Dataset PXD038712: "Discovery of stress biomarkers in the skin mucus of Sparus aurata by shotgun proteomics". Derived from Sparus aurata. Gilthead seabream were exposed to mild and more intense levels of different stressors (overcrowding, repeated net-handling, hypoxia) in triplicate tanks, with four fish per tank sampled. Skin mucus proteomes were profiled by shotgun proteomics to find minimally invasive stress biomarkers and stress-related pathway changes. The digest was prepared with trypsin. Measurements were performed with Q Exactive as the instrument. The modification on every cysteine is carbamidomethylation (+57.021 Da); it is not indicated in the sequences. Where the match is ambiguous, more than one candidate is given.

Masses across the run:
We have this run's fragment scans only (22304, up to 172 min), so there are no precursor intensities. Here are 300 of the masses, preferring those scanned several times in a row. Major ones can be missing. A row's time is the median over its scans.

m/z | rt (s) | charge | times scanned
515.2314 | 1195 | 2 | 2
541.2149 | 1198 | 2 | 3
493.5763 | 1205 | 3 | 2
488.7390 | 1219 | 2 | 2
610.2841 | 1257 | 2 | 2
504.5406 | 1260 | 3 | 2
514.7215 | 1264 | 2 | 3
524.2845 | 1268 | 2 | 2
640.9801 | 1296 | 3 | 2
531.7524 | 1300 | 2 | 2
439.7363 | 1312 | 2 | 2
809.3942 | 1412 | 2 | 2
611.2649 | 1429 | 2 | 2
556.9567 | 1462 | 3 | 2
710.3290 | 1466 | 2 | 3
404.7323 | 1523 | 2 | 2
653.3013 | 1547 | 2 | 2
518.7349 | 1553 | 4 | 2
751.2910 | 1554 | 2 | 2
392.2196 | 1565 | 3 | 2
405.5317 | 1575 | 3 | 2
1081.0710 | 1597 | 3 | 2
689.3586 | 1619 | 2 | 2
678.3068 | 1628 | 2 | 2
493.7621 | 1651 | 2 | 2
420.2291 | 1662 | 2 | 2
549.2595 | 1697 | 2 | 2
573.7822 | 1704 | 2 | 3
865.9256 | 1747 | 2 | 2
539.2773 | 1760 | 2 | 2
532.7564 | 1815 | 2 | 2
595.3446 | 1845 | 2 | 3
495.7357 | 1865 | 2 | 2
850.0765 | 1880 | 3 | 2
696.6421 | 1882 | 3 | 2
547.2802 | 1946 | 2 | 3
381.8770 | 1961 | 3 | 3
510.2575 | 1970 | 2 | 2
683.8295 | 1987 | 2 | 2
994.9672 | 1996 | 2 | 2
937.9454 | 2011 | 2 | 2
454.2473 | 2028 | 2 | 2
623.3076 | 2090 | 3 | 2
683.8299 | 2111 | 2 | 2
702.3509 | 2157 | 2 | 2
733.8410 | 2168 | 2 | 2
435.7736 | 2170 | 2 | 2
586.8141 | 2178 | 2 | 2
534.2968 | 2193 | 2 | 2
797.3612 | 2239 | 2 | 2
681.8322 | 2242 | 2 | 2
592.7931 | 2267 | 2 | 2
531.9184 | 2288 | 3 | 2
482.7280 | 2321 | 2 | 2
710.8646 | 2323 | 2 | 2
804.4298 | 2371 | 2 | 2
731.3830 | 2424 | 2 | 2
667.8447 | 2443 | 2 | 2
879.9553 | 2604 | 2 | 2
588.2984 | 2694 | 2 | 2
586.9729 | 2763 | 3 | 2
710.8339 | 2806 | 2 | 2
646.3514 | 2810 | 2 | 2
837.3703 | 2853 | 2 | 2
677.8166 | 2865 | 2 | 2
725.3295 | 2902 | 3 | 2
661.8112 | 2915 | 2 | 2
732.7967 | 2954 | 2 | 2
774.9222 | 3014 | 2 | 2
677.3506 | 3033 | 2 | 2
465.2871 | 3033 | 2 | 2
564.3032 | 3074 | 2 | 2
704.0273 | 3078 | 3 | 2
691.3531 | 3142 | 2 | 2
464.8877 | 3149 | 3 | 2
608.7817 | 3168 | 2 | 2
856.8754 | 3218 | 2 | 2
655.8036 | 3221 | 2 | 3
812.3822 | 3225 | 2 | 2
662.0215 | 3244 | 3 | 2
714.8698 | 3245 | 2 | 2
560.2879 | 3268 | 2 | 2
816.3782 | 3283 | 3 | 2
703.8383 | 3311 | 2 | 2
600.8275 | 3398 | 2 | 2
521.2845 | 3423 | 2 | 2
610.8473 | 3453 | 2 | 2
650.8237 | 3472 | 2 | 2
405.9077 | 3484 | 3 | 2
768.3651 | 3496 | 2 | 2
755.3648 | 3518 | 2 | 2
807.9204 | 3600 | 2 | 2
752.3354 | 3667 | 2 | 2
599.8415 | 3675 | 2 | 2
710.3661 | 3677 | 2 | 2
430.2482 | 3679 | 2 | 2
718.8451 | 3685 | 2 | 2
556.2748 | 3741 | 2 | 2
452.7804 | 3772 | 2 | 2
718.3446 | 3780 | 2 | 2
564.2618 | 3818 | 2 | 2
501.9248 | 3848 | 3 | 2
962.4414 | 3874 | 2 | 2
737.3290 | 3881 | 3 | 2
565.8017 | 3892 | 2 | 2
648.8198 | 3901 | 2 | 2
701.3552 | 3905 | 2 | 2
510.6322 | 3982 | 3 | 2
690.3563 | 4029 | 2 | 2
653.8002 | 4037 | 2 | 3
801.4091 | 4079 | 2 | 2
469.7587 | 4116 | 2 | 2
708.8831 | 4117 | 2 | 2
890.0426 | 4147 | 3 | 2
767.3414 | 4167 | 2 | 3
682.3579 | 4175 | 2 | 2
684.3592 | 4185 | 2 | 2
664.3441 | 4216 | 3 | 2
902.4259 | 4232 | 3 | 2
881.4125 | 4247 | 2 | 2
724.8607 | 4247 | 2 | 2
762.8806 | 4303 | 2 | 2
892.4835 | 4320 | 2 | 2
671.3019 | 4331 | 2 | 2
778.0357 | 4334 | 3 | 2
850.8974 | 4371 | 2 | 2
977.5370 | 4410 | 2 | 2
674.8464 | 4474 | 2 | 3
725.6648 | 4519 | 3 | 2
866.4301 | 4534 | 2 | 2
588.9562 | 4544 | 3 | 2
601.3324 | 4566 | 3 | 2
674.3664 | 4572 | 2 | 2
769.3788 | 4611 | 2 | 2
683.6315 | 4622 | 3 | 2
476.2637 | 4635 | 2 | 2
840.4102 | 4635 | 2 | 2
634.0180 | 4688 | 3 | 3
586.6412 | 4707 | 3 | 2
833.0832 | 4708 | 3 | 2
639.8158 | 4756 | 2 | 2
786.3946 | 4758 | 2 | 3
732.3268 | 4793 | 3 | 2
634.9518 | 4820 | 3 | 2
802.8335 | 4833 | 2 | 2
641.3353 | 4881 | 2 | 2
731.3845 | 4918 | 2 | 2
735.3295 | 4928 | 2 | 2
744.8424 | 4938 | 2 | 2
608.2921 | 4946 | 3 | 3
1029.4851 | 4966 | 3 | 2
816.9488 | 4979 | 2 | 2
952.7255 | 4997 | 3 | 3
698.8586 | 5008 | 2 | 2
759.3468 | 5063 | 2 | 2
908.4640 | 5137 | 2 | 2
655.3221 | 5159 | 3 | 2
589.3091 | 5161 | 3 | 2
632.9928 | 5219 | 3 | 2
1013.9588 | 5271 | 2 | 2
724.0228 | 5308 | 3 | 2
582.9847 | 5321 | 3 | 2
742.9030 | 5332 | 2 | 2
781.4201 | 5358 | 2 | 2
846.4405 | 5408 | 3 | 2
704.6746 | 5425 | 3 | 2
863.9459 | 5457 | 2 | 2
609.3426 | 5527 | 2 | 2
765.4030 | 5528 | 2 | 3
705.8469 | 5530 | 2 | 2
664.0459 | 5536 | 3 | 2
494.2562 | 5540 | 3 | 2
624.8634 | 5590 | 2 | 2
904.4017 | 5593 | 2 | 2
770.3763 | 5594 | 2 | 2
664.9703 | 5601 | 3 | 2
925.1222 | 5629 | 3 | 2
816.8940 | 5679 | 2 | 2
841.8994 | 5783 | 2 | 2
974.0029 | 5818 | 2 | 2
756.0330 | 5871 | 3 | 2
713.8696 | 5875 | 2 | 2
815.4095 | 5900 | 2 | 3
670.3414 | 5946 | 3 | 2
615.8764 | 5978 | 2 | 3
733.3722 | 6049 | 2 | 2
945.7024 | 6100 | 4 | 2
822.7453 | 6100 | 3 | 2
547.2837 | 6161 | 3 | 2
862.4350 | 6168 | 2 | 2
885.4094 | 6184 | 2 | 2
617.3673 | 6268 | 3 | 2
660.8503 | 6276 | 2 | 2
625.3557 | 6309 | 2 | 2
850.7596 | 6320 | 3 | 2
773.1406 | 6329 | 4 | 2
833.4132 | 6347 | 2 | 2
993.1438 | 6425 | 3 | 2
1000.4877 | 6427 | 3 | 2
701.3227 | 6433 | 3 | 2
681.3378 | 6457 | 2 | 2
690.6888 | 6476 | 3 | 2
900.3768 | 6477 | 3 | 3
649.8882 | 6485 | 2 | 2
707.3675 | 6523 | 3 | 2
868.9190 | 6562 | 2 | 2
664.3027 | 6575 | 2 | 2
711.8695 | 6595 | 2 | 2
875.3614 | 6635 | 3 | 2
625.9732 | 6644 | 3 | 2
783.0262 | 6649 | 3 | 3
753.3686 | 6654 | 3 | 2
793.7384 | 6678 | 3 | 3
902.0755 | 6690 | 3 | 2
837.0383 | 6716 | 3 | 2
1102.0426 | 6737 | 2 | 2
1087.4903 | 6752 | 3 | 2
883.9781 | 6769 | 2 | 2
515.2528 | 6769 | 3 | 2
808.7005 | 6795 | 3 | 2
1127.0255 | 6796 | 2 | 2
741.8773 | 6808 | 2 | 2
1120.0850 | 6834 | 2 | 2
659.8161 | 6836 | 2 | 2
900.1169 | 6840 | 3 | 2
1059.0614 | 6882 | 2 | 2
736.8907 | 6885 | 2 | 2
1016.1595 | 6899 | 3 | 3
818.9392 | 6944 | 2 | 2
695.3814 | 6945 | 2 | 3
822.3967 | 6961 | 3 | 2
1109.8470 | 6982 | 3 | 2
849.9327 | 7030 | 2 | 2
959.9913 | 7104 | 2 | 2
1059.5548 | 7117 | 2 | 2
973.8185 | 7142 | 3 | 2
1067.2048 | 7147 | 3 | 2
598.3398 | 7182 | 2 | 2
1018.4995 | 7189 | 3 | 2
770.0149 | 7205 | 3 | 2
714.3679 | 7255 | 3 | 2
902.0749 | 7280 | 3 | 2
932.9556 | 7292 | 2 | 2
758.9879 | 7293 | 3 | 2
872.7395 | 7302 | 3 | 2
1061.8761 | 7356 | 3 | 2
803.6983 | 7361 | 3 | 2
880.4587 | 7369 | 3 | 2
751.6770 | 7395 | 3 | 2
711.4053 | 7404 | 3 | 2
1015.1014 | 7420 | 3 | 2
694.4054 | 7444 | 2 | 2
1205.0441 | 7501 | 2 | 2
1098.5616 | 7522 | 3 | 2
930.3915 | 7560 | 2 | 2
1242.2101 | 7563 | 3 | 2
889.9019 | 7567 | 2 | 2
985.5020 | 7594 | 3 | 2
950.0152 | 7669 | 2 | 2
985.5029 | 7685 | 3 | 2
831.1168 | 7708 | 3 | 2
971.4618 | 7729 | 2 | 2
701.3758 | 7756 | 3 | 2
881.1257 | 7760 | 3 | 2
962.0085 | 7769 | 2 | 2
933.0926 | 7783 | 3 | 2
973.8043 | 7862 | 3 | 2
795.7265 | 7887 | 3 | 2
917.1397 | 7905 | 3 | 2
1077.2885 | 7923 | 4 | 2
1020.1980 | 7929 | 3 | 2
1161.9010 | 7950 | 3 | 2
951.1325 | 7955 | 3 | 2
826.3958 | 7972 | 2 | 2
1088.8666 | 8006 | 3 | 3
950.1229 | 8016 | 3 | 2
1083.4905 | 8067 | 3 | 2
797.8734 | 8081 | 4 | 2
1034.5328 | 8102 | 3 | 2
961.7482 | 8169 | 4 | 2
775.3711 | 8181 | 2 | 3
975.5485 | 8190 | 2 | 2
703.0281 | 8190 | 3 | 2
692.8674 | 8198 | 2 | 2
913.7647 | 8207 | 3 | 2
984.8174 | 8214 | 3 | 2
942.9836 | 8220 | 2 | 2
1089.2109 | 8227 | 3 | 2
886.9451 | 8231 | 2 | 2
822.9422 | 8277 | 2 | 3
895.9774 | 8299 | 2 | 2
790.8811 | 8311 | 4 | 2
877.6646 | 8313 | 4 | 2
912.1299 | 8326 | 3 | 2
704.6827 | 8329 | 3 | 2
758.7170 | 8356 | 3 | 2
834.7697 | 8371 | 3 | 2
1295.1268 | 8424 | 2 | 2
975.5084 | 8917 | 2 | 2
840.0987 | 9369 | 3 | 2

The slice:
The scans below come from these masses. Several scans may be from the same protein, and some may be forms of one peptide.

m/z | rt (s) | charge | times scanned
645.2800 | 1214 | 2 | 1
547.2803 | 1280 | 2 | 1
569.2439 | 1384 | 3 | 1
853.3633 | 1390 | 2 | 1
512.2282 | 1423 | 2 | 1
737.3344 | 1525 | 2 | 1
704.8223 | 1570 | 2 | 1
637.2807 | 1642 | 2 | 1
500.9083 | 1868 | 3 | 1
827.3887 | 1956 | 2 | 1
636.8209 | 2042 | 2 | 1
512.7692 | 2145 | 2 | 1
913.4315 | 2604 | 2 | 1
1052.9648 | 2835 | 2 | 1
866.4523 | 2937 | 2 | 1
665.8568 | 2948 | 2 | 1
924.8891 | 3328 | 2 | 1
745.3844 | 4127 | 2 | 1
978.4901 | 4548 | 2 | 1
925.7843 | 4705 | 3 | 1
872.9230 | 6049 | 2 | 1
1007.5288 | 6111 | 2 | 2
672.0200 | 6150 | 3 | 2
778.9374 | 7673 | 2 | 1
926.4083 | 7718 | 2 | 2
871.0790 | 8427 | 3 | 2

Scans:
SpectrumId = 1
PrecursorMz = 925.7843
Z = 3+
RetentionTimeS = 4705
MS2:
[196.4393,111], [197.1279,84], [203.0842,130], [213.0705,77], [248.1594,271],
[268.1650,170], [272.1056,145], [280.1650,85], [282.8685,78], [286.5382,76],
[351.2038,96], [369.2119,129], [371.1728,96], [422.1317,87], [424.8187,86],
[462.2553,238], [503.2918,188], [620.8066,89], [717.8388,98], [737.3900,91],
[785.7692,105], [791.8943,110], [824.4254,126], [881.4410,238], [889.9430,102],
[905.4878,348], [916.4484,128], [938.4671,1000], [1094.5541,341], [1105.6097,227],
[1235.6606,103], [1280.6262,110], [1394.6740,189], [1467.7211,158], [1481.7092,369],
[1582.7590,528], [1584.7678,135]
Peptide: AMSVSSSSSGIRRSTGGAGVGGSSFSIQR via the M+2 peak
ID confidence: 0.90
Source protein: Keratin 4 (LOC115583917, A0A671XAX9) (or a close relative)
Peak labels: 503.2918 is y4 | 737.3900 is y6 | 824.4254 is y7 | 881.4410 is y8 | 938.4671 is y9 | 1094.5541 is y11 | 1467.7211 is y16 | 203.0842 is b2 | 272.1056 is b3-H2O | 371.1728 is b4-H2O

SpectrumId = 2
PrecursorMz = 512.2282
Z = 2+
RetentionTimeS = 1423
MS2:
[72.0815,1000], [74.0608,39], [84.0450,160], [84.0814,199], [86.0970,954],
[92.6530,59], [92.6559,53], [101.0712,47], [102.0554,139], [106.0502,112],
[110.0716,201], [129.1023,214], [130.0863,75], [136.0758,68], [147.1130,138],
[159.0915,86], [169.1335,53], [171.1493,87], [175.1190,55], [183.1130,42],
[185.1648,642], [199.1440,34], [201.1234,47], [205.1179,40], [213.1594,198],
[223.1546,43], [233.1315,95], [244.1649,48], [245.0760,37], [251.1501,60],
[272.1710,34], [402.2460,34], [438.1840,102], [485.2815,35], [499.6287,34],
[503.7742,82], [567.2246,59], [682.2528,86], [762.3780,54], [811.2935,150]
Peptide: LVEDECMK
ID confidence: 0.99
Source protein: Thioredoxin domain-containing protein 17 (TXNDC17, A0A671TLT8)
Peak labels: 147.1130 is y1 | 438.1840 is y3 | 567.2246 is y4 | 682.2528 is y5 | 811.2935 is y6 | 213.1594 is b2 | 129.1023 is y1-H2O | 130.0863 is y1-NH3 | 185.1648 is a2 | 245.0760 is int ED | 72.0815 is V immonium | 84.0450 is E-H2O immonium | 84.0814 is K-NH3 immonium | 86.0970 is L/I immonium | 102.0554 is E immonium

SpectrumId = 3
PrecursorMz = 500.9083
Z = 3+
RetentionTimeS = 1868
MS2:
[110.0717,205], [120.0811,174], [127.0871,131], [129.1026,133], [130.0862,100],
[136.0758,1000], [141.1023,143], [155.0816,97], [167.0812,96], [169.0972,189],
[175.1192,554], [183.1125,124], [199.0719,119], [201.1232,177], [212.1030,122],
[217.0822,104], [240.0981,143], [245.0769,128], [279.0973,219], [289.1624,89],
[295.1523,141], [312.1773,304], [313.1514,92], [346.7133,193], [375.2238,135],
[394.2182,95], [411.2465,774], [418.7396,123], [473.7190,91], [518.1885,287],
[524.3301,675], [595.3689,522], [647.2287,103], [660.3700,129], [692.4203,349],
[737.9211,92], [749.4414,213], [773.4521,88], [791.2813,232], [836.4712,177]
Peptide: QEYDESGPAIVHR
ID confidence: 0.99
Source protein: Actin, non-muscle 6.2 (LOC115581364, A0A671UDE5)
Peak labels: 175.1192 is y1 | 312.1773 is y2 | 411.2465 is y3 | 524.3301 is y4 | 595.3689 is y5 | 692.4203 is y6 | 346.7133 is y6²⁺ | 749.4414 is y7 | 375.2238 is y7²⁺ | 836.4712 is y8 | 418.7396 is y8²⁺ | 295.1523 is y2-NH3 | 394.2182 is y3-NH3 | 240.0981 is b2-H2O | 518.1885 is b4-H2O | 647.2287 is b5-H2O | 791.2813 is b7-H2O | 127.0871 is int GP-CO | 141.1023 is int PA-CO | 155.0816 is int GP | 169.0972 is int PA | 199.0719 is int ES-H2O | 217.0822 is int ES | 245.0769 is int DE | 279.0973 is int YD | 313.1514 is int SGPA | 110.0717 is H immonium | 136.0758 is Y immonium

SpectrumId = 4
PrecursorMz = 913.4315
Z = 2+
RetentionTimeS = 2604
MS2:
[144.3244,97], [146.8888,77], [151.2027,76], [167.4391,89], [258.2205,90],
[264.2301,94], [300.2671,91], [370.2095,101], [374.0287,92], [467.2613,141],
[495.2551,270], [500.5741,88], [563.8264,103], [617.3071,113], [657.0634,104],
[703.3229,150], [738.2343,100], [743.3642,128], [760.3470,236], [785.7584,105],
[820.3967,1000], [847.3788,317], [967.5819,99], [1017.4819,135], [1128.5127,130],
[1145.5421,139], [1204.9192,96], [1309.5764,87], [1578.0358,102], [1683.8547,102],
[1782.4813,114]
Peptide: GEPGPSGVQGLSGPSGEEGK
ID confidence: 0.90
Source protein: Collagen, type I, alpha 1b (COL1A1, A0A671YFV1)
Peak labels: 703.3229 is y7 | 760.3470 is y8 | 847.3788 is y9 | 1017.4819 is y11 | 1145.5421 is y12 | 743.3642 is y16²⁺ | 820.3967 is y18²⁺ | 1128.5127 is y12-NH3 | 495.2551 is int PGPSGV

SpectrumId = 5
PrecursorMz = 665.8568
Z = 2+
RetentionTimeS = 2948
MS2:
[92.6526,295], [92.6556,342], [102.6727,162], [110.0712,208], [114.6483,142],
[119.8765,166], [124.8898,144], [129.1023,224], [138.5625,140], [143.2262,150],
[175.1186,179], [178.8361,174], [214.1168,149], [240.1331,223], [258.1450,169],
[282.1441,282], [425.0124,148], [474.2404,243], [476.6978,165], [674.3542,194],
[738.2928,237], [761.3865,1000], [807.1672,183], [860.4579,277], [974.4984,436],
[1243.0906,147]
Peptide: GSIVNVSSINGQR
ID confidence: 0.99
Source protein: Zgc:101858 (zgc:101858, A0A671XMP5)
Peak labels: 175.1186 is y1 | 474.2404 is y4 | 674.3542 is y6 | 761.3865 is y7 | 860.4579 is y8 | 974.4984 is y9 | 258.1450 is b3 | 240.1331 is b3-H2O | 214.1168 is int VN

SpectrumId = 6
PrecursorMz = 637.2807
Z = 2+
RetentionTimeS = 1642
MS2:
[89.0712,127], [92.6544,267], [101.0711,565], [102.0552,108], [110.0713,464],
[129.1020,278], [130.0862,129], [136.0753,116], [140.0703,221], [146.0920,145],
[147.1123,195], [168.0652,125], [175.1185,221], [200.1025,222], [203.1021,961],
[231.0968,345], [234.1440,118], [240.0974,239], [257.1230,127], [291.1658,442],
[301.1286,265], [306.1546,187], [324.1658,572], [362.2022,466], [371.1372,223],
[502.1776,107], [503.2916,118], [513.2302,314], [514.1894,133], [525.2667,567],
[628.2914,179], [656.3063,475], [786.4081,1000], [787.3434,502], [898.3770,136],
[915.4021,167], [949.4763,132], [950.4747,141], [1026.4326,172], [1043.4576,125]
Peptide: TEQQMMYAGSK
ID confidence: 0.99
Source protein: Glia maturation factor (gmfg, A0A671UPP9)
Peak labels: 147.1123 is y1 | 234.1440 is y2 | 291.1658 is y3 | 362.2022 is y4 | 525.2667 is y5 | 656.3063 is y6 | 787.3434 is y7 | 915.4021 is y8 | 1043.4576 is y9 | 231.0968 is b2 | 129.1020 is y1-H2O | 130.0862 is y1-NH3 | 898.3770 is y8-NH3 | 1026.4326 is y9-NH3 | 513.2302 is y9-H2O²⁺ | 203.1021 is a2 | 257.1230 is int QQ | 101.0711 is Q immonium | 102.0552 is E immonium | 136.0753 is Y immonium

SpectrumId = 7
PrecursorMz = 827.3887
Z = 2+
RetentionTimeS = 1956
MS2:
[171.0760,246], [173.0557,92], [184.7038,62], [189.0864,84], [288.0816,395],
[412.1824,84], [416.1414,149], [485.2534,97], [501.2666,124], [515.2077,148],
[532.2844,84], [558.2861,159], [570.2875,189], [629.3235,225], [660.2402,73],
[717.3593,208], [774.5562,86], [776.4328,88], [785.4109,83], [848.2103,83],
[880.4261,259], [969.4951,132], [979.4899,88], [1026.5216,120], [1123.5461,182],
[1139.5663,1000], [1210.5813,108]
Peptide: DGDVGAP[Oxidation]GPSGVAGPAGEK
ID confidence: 0.90
Source protein: Collagen, type I, alpha 1b (COL1A1, A0A671YFV1)
Peak labels: 501.2666 is y5 | 558.2861 is y6 | 629.3235 is y7 | 785.4109 is y9 | 969.4951 is y11 | 485.2534 is y11²⁺ | 1026.5216 is y12 | 1139.5663 is y13 | 570.2875 is y13²⁺ | 173.0557 is b2 | 288.0816 is b3 | 515.2077 is b6 | 171.0760 is int P[Oxidation]G | 412.1824 is int P[Oxidation]GPSG

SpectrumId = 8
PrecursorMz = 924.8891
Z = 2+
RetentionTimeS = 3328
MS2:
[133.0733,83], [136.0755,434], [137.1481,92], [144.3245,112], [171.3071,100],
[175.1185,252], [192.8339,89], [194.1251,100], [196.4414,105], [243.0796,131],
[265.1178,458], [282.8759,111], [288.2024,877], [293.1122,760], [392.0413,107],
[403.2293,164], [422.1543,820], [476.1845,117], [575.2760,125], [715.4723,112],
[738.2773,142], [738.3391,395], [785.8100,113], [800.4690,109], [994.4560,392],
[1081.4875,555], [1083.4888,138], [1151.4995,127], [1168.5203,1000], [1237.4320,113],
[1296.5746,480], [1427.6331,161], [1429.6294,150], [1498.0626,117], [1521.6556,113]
Peptide: YEEMQSSAGQYGDDLR
ID confidence: 0.99
Source protein: Keratin 4 (LOC115583917, A0A671XAX9) (or a close relative)
Peak labels: 175.1185 is y1 | 288.2024 is y2 | 403.2293 is y3 | 575.2760 is y5 | 738.3391 is y6 | 994.4560 is y9 | 1081.4875 is y10 | 1168.5203 is y11 | 1296.5746 is y12 | 293.1122 is b2 | 422.1543 is b3 | 1151.4995 is y11-NH3 | 265.1178 is a2 | 136.0755 is Y immonium

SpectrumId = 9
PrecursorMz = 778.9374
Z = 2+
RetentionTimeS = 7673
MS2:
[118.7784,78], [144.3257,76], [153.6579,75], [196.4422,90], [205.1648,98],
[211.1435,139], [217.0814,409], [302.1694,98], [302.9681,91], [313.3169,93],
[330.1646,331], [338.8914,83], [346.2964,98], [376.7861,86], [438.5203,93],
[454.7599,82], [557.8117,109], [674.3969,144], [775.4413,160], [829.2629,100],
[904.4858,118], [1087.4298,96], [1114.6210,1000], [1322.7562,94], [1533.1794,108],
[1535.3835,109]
Peptide: SEILPLETPAFALR
ID confidence: 0.90
Source protein: GMP synthase [glutamine-hydrolyzing] (GMPS, A0A671YAN0)
Peak labels: 674.3969 is y6 | 775.4413 is y7 | 904.4858 is y8 | 1114.6210 is y10 | 557.8117 is y10²⁺ | 217.0814 is b2 | 330.1646 is b3 | 302.1694 is a3 | 211.1435 is int LP

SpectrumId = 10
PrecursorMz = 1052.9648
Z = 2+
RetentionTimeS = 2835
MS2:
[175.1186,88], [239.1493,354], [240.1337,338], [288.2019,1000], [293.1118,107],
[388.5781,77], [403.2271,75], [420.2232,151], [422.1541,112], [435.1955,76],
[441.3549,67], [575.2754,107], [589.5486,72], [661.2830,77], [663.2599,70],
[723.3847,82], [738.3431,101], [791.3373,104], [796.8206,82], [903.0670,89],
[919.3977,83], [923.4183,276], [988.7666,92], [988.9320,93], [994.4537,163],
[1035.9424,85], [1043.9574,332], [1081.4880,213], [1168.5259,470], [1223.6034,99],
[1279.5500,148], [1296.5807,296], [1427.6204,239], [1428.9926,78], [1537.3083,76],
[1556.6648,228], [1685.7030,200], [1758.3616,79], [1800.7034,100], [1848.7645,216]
Relative to scan 8, the neutral mass is about 256.15 Da heavier. Recurring here: scan 8's y2, y3, y5, y6, y9, y10, y11 and y12.
Peptide: QKYEEMQSSAGQYGDDLR
ID confidence: 0.99
Source protein: Keratin 4 (LOC115583917, A0A671XAX9) (or a close relative)
Peak labels: 175.1186 is y1 | 288.2019 is y2 | 403.2271 is y3 | 575.2754 is y5 | 738.3431 is y6 | 923.4183 is y8 | 994.4537 is y9 | 1081.4880 is y10 | 1168.5259 is y11 | 1296.5807 is y12 | 1427.6204 is y13 | 1556.6648 is y14 | 1685.7030 is y15 | 1848.7645 is y16 | 988.9320 is y17²⁺ | 420.2232 is b3 | 1279.5500 is y12-NH3 | 239.1493 is b2-H2O | 240.1337 is b2-NH3 | 661.2830 is b5-NH3 | 791.3373 is b6-H2O | 919.3977 is b7-H2O | 1800.7034 is b16-NH3 | 1043.9574 is prec-H2O²⁺ | 293.1118 is int YE | 422.1541 is int YEE

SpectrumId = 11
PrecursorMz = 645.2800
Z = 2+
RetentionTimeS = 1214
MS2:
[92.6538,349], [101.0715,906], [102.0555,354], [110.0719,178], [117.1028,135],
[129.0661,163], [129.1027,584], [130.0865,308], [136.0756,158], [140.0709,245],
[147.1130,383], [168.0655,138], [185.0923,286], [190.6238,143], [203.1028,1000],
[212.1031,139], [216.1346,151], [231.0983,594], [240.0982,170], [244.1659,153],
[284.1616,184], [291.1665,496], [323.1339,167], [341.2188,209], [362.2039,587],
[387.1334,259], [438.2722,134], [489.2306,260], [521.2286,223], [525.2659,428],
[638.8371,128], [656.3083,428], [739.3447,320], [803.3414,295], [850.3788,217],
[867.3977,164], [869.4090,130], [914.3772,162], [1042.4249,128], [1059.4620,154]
Compared with scan 6, the neutral mass is about 16.00 Da heavier. The peaks in common include that scan's b2, y1, y3, y4, y5 and y6. Shifted by that mass: that scan's y7 to 803.3414, y9 to 1059.4620.
Peptide: TEQQM[Oxidation]MYAGSK
ID confidence: 0.98
Source protein: Glia maturation factor (gmfg, A0A671UPP9)
Peak labels: 147.1130 is y1 | 291.1665 is y3 | 362.2039 is y4 | 525.2659 is y5 | 656.3083 is y6 | 803.3414 is y7 | 1059.4620 is y9 | 231.0983 is b2 | 129.1027 is y1-H2O | 130.0865 is y1-NH3 | 216.1346 is y2-H2O | 739.3447 is y7-CH4SO | 914.3772 is y8-NH3 | 1042.4249 is y9-NH3 | 521.2286 is y9-H2O²⁺ | 203.1028 is a2 | 129.0661 is int AG | 101.0715 is Q immonium | 102.0555 is E immonium | 136.0756 is Y immonium

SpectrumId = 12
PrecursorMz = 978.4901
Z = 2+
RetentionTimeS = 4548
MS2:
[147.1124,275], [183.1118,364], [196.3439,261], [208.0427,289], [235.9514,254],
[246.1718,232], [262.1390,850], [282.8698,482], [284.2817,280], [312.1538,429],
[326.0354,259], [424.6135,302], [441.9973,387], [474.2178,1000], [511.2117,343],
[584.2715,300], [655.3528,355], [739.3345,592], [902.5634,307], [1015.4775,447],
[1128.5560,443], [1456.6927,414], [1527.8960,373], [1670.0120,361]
Peptide: VTEGLNDVILYHQPDDK
ID confidence: 0.90
Source protein: a variant or close relative of Synaptotagmin binding, cytoplasmic RNA interacting protein (SYNCRIP, A0A671U0E9)
Peak labels: 147.1124 is y1 | 262.1390 is y2 | 474.2178 is y4 | 739.3345 is y6 | 1015.4775 is y8 | 1128.5560 is y9 | 1456.6927 is y12 | 584.2715 is y5-H2O | 183.1118 is b2-H2O | 312.1538 is b3-H2O

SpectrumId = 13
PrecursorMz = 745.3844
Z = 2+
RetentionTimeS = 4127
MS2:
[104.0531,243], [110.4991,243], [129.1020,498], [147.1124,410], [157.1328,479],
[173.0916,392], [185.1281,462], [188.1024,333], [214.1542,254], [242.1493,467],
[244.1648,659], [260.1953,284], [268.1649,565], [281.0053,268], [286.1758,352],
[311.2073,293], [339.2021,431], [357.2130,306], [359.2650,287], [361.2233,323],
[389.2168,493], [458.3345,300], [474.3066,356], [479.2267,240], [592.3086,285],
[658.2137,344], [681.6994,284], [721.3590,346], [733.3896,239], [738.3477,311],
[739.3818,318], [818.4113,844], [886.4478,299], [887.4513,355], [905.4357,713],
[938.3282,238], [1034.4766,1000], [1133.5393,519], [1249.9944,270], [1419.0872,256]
Peptide: ALTAVEGDCDVVLK
ID confidence: 0.99
Source protein: Alpha-2-HS-glycoprotein 2 (LOC115571884, A0A671UQD9)
Peak labels: 147.1124 is y1 | 260.1953 is y2 | 359.2650 is y3 | 458.3345 is y4 | 733.3896 is y6 | 905.4357 is y8 | 1034.4766 is y9 | 1133.5393 is y10 | 185.1281 is b2 | 286.1758 is b3 | 357.2130 is b4 | 129.1020 is y1-H2O | 268.1649 is b3-H2O | 339.2021 is b4-H2O | 157.1328 is a2 | 173.0916 is int TA
Likely also present: NTNGSQFFLCTAK/2 at m/z 744.35, with 479.2267 is y4 | 592.3086 is y5 | 739.3818 is y6 | 886.4478 is y7

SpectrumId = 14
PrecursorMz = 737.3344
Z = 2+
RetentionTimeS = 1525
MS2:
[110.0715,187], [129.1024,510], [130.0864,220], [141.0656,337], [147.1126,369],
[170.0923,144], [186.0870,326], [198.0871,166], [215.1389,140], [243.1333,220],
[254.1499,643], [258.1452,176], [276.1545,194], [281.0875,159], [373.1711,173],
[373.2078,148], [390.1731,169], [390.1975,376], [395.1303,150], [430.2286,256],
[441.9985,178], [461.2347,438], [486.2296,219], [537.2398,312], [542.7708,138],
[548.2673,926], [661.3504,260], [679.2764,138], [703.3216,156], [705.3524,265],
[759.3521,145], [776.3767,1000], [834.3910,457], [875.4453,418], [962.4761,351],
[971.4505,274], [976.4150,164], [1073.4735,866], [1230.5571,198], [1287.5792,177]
Peptide: GTLEPGSETGDGPEK
ID confidence: 0.90
Source protein: Bridge-like lipid transfer protein family member 3B (BLTP3B, A0A671VSM0)
Peak labels: 147.1126 is y1 | 276.1545 is y2 | 373.2078 is y3 | 430.2286 is y4 | 703.3216 is y7 | 976.4150 is y10 | 1073.4735 is y11 | 537.2398 is y11²⁺ | 129.1024 is y1-H2O | 130.0864 is y1-NH3 | 258.1452 is y2-H2O | 141.0656 is b2-H2O | 254.1499 is b3-H2O

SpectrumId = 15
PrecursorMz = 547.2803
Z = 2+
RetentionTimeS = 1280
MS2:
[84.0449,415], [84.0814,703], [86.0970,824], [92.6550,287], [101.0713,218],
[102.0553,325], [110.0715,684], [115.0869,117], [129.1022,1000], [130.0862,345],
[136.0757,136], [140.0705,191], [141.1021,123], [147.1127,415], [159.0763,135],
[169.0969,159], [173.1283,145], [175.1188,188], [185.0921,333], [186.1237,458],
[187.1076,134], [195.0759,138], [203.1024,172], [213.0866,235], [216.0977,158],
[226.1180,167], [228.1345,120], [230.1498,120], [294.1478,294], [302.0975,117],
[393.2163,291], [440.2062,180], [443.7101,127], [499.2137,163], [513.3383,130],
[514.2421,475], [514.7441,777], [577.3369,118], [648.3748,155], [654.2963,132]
Peptide: ETTNAAIVM[Oxidation]K
ID confidence: 0.99
Source protein: Glia maturation factor (gmfg, A0A671UPP9)
Peak labels: 147.1127 is y1 | 294.1478 is y2 | 393.2163 is y3 | 577.3369 is y5 | 648.3748 is y6 | 129.1022 is y1-H2O | 130.0862 is y1-NH3 | 230.1498 is y2-CH4SO | 513.3383 is y5-CH4SO | 213.0866 is b2-H2O | 499.2137 is b5-H2O | 102.0553 is a1 | 203.1024 is a2 | 84.0449 is E-H2O immonium | 84.0814 is K-NH3 immonium | 86.0970 is L/I immonium

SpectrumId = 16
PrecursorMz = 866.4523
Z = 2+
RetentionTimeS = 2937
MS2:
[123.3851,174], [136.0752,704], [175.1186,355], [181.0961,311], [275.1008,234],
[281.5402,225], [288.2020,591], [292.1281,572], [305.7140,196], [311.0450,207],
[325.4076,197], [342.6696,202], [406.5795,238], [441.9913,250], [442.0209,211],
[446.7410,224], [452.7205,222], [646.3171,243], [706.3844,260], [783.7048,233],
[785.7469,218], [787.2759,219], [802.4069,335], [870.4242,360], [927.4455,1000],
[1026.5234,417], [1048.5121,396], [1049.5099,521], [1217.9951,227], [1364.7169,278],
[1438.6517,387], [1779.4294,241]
Peptide: no peptide assigned

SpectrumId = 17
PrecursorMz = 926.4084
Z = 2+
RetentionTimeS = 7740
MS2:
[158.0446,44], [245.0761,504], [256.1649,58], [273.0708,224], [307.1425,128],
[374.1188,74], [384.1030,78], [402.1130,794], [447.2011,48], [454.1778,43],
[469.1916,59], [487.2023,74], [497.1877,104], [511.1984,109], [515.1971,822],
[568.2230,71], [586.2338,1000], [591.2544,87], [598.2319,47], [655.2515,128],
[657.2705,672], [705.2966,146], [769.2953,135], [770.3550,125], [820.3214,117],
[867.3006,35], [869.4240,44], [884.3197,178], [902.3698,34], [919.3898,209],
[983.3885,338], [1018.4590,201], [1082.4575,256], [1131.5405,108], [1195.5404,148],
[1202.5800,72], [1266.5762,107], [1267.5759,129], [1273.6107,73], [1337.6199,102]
Peptide: [Acetyl]-DDEIAALVVDNGSGM[Oxidation]CK
ID confidence: 0.99
Source protein: a variant or close relative of Actin, non-muscle 6.2 (LOC115581364, A0A671UDE5)
Peak labels: 307.1425 is y2 | 454.1778 is y3 | 511.1984 is y4 | 598.2319 is y5 | 655.2515 is y6 | 769.2953 is y7 | 884.3197 is y8 | 983.3885 is y9 | 1082.4575 is y10 | 1195.5404 is y11 | 1266.5762 is y12 | 1337.6199 is y13 | 158.0446 is b1 | 273.0708 is b2 | 402.1130 is b3 | 515.1971 is b4 | 586.2338 is b5 | 657.2705 is b6 | 770.3550 is b7 | 869.4240 is b8 | 447.2011 is y4-CH4SO | 591.2544 is y6-CH4SO | 705.2966 is y7-CH4SO | 820.3214 is y8-CH4SO | 867.3006 is y8-NH3 | 919.3898 is y9-CH4SO | 1018.4590 is y10-CH4SO | 1131.5405 is y11-CH4SO | 1202.5800 is y12-CH4SO | 1273.6107 is y13-CH4SO | 384.1030 is b3-H2O | 497.1877 is b4-H2O | 568.2230 is b5-H2O | 245.0761 is a2 | 374.1188 is a3 | 487.2023 is a4 | 256.1649 is int IAA | 1267.5759 is y12 iso1

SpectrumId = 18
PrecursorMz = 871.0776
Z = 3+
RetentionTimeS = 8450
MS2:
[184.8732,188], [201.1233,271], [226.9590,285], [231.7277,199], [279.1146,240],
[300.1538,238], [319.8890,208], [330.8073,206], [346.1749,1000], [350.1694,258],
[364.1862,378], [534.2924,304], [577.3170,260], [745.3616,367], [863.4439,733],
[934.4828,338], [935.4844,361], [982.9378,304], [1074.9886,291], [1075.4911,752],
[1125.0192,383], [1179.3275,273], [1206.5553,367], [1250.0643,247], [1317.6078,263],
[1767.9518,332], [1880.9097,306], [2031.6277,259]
Peptide: LSYVALDFEQEMQTAAQSSTLEK with a sodium ion in place of a proton (+21.982 Da) (unlocalised)
ID confidence: 0.40
Source protein: Actin, non-muscle 6.2 (LOC115581364, A0A671UDE5), if the peptide is right
Peak labels: 577.3170 is y5 | 863.4439 is y8 | 934.4828 is y9 | 982.9378 is y17²⁺ | 1074.9886 is y19²⁺ | 201.1233 is b2 | 364.1862 is b3 | 534.2924 is b5 | 1317.6078 is b11 | 346.1749 is b3-H2O | 350.1694 is int SYV | 935.4844 is y9 iso1

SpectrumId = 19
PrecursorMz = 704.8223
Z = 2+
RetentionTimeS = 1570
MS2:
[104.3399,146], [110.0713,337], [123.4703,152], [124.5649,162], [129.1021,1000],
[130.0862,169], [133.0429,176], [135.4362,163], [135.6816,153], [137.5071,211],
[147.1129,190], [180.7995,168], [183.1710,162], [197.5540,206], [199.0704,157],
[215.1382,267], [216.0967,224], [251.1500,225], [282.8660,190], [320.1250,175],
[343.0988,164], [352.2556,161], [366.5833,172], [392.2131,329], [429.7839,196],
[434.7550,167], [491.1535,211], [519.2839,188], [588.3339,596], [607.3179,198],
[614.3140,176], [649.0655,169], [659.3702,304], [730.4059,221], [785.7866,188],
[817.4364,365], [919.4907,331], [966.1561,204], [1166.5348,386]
Peptide: [Acetyl]-SSNCTSAAPVSASK
ID confidence: 0.99
Source protein: 1-phosphatidylinositol-5-phosphate 4-kinase (PIP4K2B, A0A671TLD4)
Peak labels: 147.1129 is y1 | 392.2131 is y4 | 588.3339 is y6 | 659.3702 is y7 | 730.4059 is y8 | 817.4364 is y9 | 491.1535 is b4 | 129.1021 is y1-H2O | 130.0862 is y1-NH3 | 199.0704 is b2-H2O | 133.0429 is C(cam) immonium

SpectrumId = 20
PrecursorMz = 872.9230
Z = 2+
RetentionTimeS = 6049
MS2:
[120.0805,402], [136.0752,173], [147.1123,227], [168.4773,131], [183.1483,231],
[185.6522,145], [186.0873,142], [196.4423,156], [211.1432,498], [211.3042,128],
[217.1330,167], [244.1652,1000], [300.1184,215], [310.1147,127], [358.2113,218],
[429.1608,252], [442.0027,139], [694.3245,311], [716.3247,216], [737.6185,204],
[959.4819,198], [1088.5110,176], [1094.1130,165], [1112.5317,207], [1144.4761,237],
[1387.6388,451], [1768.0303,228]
Peptide: LPFPSDEPSALMTDPK
ID confidence: 0.90
Source protein: Glutathione peroxidase 1-like (GPX1, A0ACD6B6X8)
Peak labels: 147.1123 is y1 | 244.1652 is y2 | 959.4819 is y9 | 1387.6388 is y13 | 694.3245 is y13²⁺ | 211.1432 is b2 | 358.2113 is b3 | 183.1483 is a2 | 300.1184 is int PSD | 429.1608 is int PSDE | 120.0805 is F immonium

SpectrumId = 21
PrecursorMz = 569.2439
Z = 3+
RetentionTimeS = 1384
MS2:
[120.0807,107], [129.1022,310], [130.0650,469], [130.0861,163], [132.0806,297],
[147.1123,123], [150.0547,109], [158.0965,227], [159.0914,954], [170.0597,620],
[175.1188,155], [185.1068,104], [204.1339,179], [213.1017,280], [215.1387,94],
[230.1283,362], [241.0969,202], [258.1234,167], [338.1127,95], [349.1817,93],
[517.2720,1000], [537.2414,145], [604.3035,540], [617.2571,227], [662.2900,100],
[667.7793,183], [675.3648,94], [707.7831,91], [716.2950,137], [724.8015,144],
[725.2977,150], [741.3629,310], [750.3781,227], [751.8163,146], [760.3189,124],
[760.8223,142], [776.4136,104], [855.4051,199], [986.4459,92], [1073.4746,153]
Peptide: WANTCSMNHSPASSR
ID confidence: 0.99
Source protein: a variant or close relative of Cysteine rich secretory protein 3 (CRISP3, A0A671VSM2)
Peak labels: 175.1188 is y1 | 349.1817 is y3 | 517.2720 is y5 | 604.3035 is y6 | 741.3629 is y7 | 855.4051 is y8 | 986.4459 is y9 | 1073.4746 is y10 | 537.2414 is y10²⁺ | 617.2571 is y11²⁺ | 667.7793 is y12²⁺ | 724.8015 is y13²⁺ | 760.3189 is y14²⁺ | 258.1234 is b2 | 716.2950 is y13-NH3²⁺ | 230.1283 is a2 | 159.0914 is W immonium | 725.2977 is y13²⁺ iso1 | 760.8223 is y14²⁺ iso1

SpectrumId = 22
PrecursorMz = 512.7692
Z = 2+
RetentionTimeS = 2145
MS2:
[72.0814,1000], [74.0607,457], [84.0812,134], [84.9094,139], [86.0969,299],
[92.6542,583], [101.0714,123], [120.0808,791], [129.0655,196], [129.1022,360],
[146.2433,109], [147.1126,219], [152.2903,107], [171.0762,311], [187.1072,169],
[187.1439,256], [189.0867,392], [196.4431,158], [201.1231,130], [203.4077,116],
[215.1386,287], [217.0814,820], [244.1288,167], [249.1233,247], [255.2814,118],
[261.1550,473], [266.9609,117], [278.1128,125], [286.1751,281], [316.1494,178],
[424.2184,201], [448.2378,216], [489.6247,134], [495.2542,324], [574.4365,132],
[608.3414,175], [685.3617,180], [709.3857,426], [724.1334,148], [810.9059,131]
Peptide: TDVTLAYNK
ID confidence: 0.99
Source protein: Complement C1q-like protein 4 (LOC115589657, A0A671W0Q7)
Peak labels: 147.1126 is y1 | 261.1550 is y2 | 424.2184 is y3 | 495.2542 is y4 | 608.3414 is y5 | 709.3857 is y6 | 217.0814 is b2 | 316.1494 is b3 | 129.1022 is y1-H2O | 244.1288 is y2-NH3 | 74.0607 is a1 | 189.0867 is a2 | 187.1439 is int TL-CO | 201.1231 is int VT | 215.1386 is int TL | 278.1128 is int YN | 286.1751 is int TLA | 72.0814 is V immonium | 84.0812 is K-NH3 immonium | 86.0969 is L/I immonium

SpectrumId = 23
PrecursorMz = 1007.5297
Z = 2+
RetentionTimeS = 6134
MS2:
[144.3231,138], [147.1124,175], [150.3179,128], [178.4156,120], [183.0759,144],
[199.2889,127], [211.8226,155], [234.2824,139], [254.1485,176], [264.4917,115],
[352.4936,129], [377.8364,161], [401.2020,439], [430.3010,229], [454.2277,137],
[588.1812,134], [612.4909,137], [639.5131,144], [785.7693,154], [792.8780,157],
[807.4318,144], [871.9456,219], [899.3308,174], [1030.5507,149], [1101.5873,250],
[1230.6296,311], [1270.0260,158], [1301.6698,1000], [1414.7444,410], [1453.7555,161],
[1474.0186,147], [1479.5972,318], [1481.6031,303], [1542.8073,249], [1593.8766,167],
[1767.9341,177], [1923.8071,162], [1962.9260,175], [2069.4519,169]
Peptide: ASLEAQIAEAEERGELAVK
ID confidence: 0.99
Source protein: Keratin 4 (LOC115583917, A0A671XAX9) (or a close relative)
Peak labels: 147.1124 is y1 | 430.3010 is y4 | 1030.5507 is y9 | 1101.5873 is y10 | 1230.6296 is y11 | 1301.6698 is y12 | 1414.7444 is y13 | 1542.8073 is y14 | 807.4318 is y15²⁺ | 871.9456 is y16²⁺ | 401.2020 is b4 | 792.8780 is b15²⁺ | 254.1485 is b3-H2O | 454.2277 is b5-H2O

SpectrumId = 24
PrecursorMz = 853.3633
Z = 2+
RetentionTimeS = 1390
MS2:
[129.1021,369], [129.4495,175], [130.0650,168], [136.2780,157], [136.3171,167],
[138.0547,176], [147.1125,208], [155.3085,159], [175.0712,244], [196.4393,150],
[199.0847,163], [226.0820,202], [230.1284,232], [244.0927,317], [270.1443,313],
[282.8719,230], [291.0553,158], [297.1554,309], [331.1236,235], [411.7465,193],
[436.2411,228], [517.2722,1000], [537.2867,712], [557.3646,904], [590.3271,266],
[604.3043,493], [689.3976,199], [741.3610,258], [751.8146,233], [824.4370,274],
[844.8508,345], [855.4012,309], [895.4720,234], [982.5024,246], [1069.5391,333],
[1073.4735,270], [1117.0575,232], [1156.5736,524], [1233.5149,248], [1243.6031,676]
Same neutral mass as scan 21, in a different charge state and at about the same time. Shared peaks include scan 21's y5, y6, y7, y8 and y10.
Peptide: WANTCSMNHSPASSR
ID confidence: 0.90
Source protein: a variant or close relative of Cysteine rich secretory protein 3 (CRISP3, A0A671VSM2)
Peak labels: 517.2722 is y5 | 604.3043 is y6 | 741.3610 is y7 | 855.4012 is y8 | 1073.4735 is y10 | 1233.5149 is y11 | 751.8146 is y14-NH3²⁺ | 230.1284 is a2 | 844.8508 is prec-NH3²⁺

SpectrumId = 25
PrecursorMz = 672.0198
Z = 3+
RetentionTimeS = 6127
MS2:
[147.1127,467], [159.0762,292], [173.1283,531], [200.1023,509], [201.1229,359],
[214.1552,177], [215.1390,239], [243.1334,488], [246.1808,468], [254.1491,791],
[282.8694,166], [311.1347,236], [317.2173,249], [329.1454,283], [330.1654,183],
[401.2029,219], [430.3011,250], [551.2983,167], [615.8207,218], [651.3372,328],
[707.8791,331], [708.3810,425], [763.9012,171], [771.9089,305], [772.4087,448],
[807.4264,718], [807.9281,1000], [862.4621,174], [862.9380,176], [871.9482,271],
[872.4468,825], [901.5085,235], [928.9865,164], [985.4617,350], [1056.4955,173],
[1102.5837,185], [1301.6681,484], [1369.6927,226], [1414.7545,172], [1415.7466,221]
The same neutral mass as scan 23, at another charge and at about the same time. Shared peaks include scan 23's b4, y1, y4, y12, y13, y15²⁺ and y16²⁺.
Peptide: ASLEAQIAEAEERGELAVK
ID confidence: 0.99
Source protein: Keratin 4 (LOC115583917, A0A671XAX9) (or a close relative)
Peak labels: 147.1127 is y1 | 246.1808 is y2 | 317.2173 is y3 | 430.3011 is y4 | 901.5085 is y8 | 551.2983 is y10²⁺ | 615.8207 is y11²⁺ | 1301.6681 is y12 | 651.3372 is y12²⁺ | 1414.7545 is y13 | 707.8791 is y13²⁺ | 771.9089 is y14²⁺ | 807.4264 is y15²⁺ | 871.9482 is y16²⁺ | 159.0762 is b2 | 401.2029 is b4 | 862.9380 is y16-H2O²⁺ | 254.1491 is b3-H2O | 173.1283 is int SL-CO | 200.1023 is int AQ | 201.1229 is int SL | 215.1390 is int LE-CO | 243.1334 is int LE | 311.1347 is int EAQ-H2O | 329.1454 is int EAQ | 330.1654 is int SLE | 708.3810 is y13²⁺ iso1 | 772.4087 is y14²⁺ iso1 | 807.9281 is y15²⁺ iso1 | 1415.7466 is y13 iso1

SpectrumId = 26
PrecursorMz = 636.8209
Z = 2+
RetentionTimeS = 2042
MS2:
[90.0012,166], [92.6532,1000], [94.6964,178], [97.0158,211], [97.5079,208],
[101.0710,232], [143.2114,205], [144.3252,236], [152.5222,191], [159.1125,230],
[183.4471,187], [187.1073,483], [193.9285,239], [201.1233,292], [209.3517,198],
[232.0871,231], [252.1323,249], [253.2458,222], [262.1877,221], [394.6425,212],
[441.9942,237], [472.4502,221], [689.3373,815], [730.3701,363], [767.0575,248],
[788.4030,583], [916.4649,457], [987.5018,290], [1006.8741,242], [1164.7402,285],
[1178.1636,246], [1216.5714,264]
Peptide: EVQGAVGCPSIR
ID confidence: 0.90
Source protein: Probable E3 ubiquitin-protein ligase ARI5 (si:ch211-212k18.15, A0A671V2J0)
Peak labels: 689.3373 is y6 | 788.4030 is y7 | 916.4649 is y9 | 201.1233 is a2 | 101.0710 is Q immonium

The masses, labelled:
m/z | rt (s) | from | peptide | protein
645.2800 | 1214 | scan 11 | TEQQM[Oxidation]MYAGSK | gmfg
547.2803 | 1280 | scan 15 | ETTNAAIVM[Oxidation]K | gmfg
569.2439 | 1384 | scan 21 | WANTCSMNHSPASSR | a variant or close relative of CRISP3
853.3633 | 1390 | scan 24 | WANTCSMNHSPASSR | a variant or close relative of CRISP3
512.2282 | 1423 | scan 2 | LVEDECMK | TXNDC17
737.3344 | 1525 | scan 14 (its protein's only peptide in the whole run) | GTLEPGSETGDGPEK | BLTP3B (rests on one peptide)
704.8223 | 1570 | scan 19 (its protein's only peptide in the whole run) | [Acetyl]-SSNCTSAAPVSASK | PIP4K2B (rests on one peptide)
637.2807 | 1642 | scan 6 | TEQQMMYAGSK | gmfg
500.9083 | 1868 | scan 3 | QEYDESGPAIVHR | Actin, non-muscle 6.2 (A0A671UDE5)
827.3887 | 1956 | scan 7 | DGDVGAP[Oxidation]GPSGVAGPAGEK | COL1A1
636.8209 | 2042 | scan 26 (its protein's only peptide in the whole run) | EVQGAVGCPSIR | si:ch211-212k18.15 (rests on one peptide)
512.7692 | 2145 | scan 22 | TDVTLAYNK | Complement C1q-like protein 4 (A0A671W0Q7)
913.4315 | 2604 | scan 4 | GEPGPSGVQGLSGPSGEEGK | COL1A1
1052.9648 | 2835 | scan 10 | QKYEEMQSSAGQYGDDLR | Keratin 4 (A0A671XAX9) (or a close relative)
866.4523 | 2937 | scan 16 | unlabelled | -
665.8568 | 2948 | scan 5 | GSIVNVSSINGQR | Zgc:101858 (A0A671XMP5)
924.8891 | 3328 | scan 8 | YEEMQSSAGQYGDDLR | Keratin 4 (A0A671XAX9) (or a close relative)
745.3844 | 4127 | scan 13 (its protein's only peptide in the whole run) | ALTAVEGDCDVVLK | Alpha-2-HS-glycoprotein 2 (A0A671UQD9) (rests on one peptide)
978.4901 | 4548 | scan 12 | VTEGLNDVILYHQPDDK | a variant or close relative of SYNCRIP
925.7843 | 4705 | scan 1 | AMSVSSSSSGIRRSTGGAGVGGSSFSIQR via the M+2 peak | Keratin 4 (A0A671XAX9) (or a close relative)
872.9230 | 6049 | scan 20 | LPFPSDEPSALMTDPK | GPX1
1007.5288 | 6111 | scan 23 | ASLEAQIAEAEERGELAVK | Keratin 4 (A0A671XAX9) (or a close relative)
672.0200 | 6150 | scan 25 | ASLEAQIAEAEERGELAVK | Keratin 4 (A0A671XAX9) (or a close relative)
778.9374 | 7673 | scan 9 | SEILPLETPAFALR | GMPS
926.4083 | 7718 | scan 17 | [Acetyl]-DDEIAALVVDNGSGM[Oxidation]CK | a variant or close relative of Actin, non-muscle 6.2 (A0A671UDE5)
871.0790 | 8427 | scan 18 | LSYVALDFEQEMQTAAQSSTLEK, carrying a sodium ion in place of a proton (+21.982 Da) at an undetermined site (only a guess) | Actin, non-muscle 6.2 (A0A671UDE5), if the peptide is right

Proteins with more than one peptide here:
- Scans 1, 8, 10, 23 and 25: 4 peptides of Keratin 4 (LOC115583917, A0A671XAX9). These scans cover residues 8-36, 305-322 and 350-368 of its 484 residues.
- Scans 3 and 17: 2 peptides of Actin, non-muscle 6.2 (LOC115581364, A0A671UDE5) or of its close relatives. Scan 18 may belong here too.
- Scans 4 and 7: 2 peptides of Collagen, type I, alpha 1b (COL1A1, A0A671YFV1). These scans cover residues 433-452 and 597-615 of its 1408 residues.
- Scans 6, 11 and 15: 2 peptides of Glia maturation factor (gmfg, A0A671UPP9). These scans cover residues 14-23 and 84-94 of its 128 residues.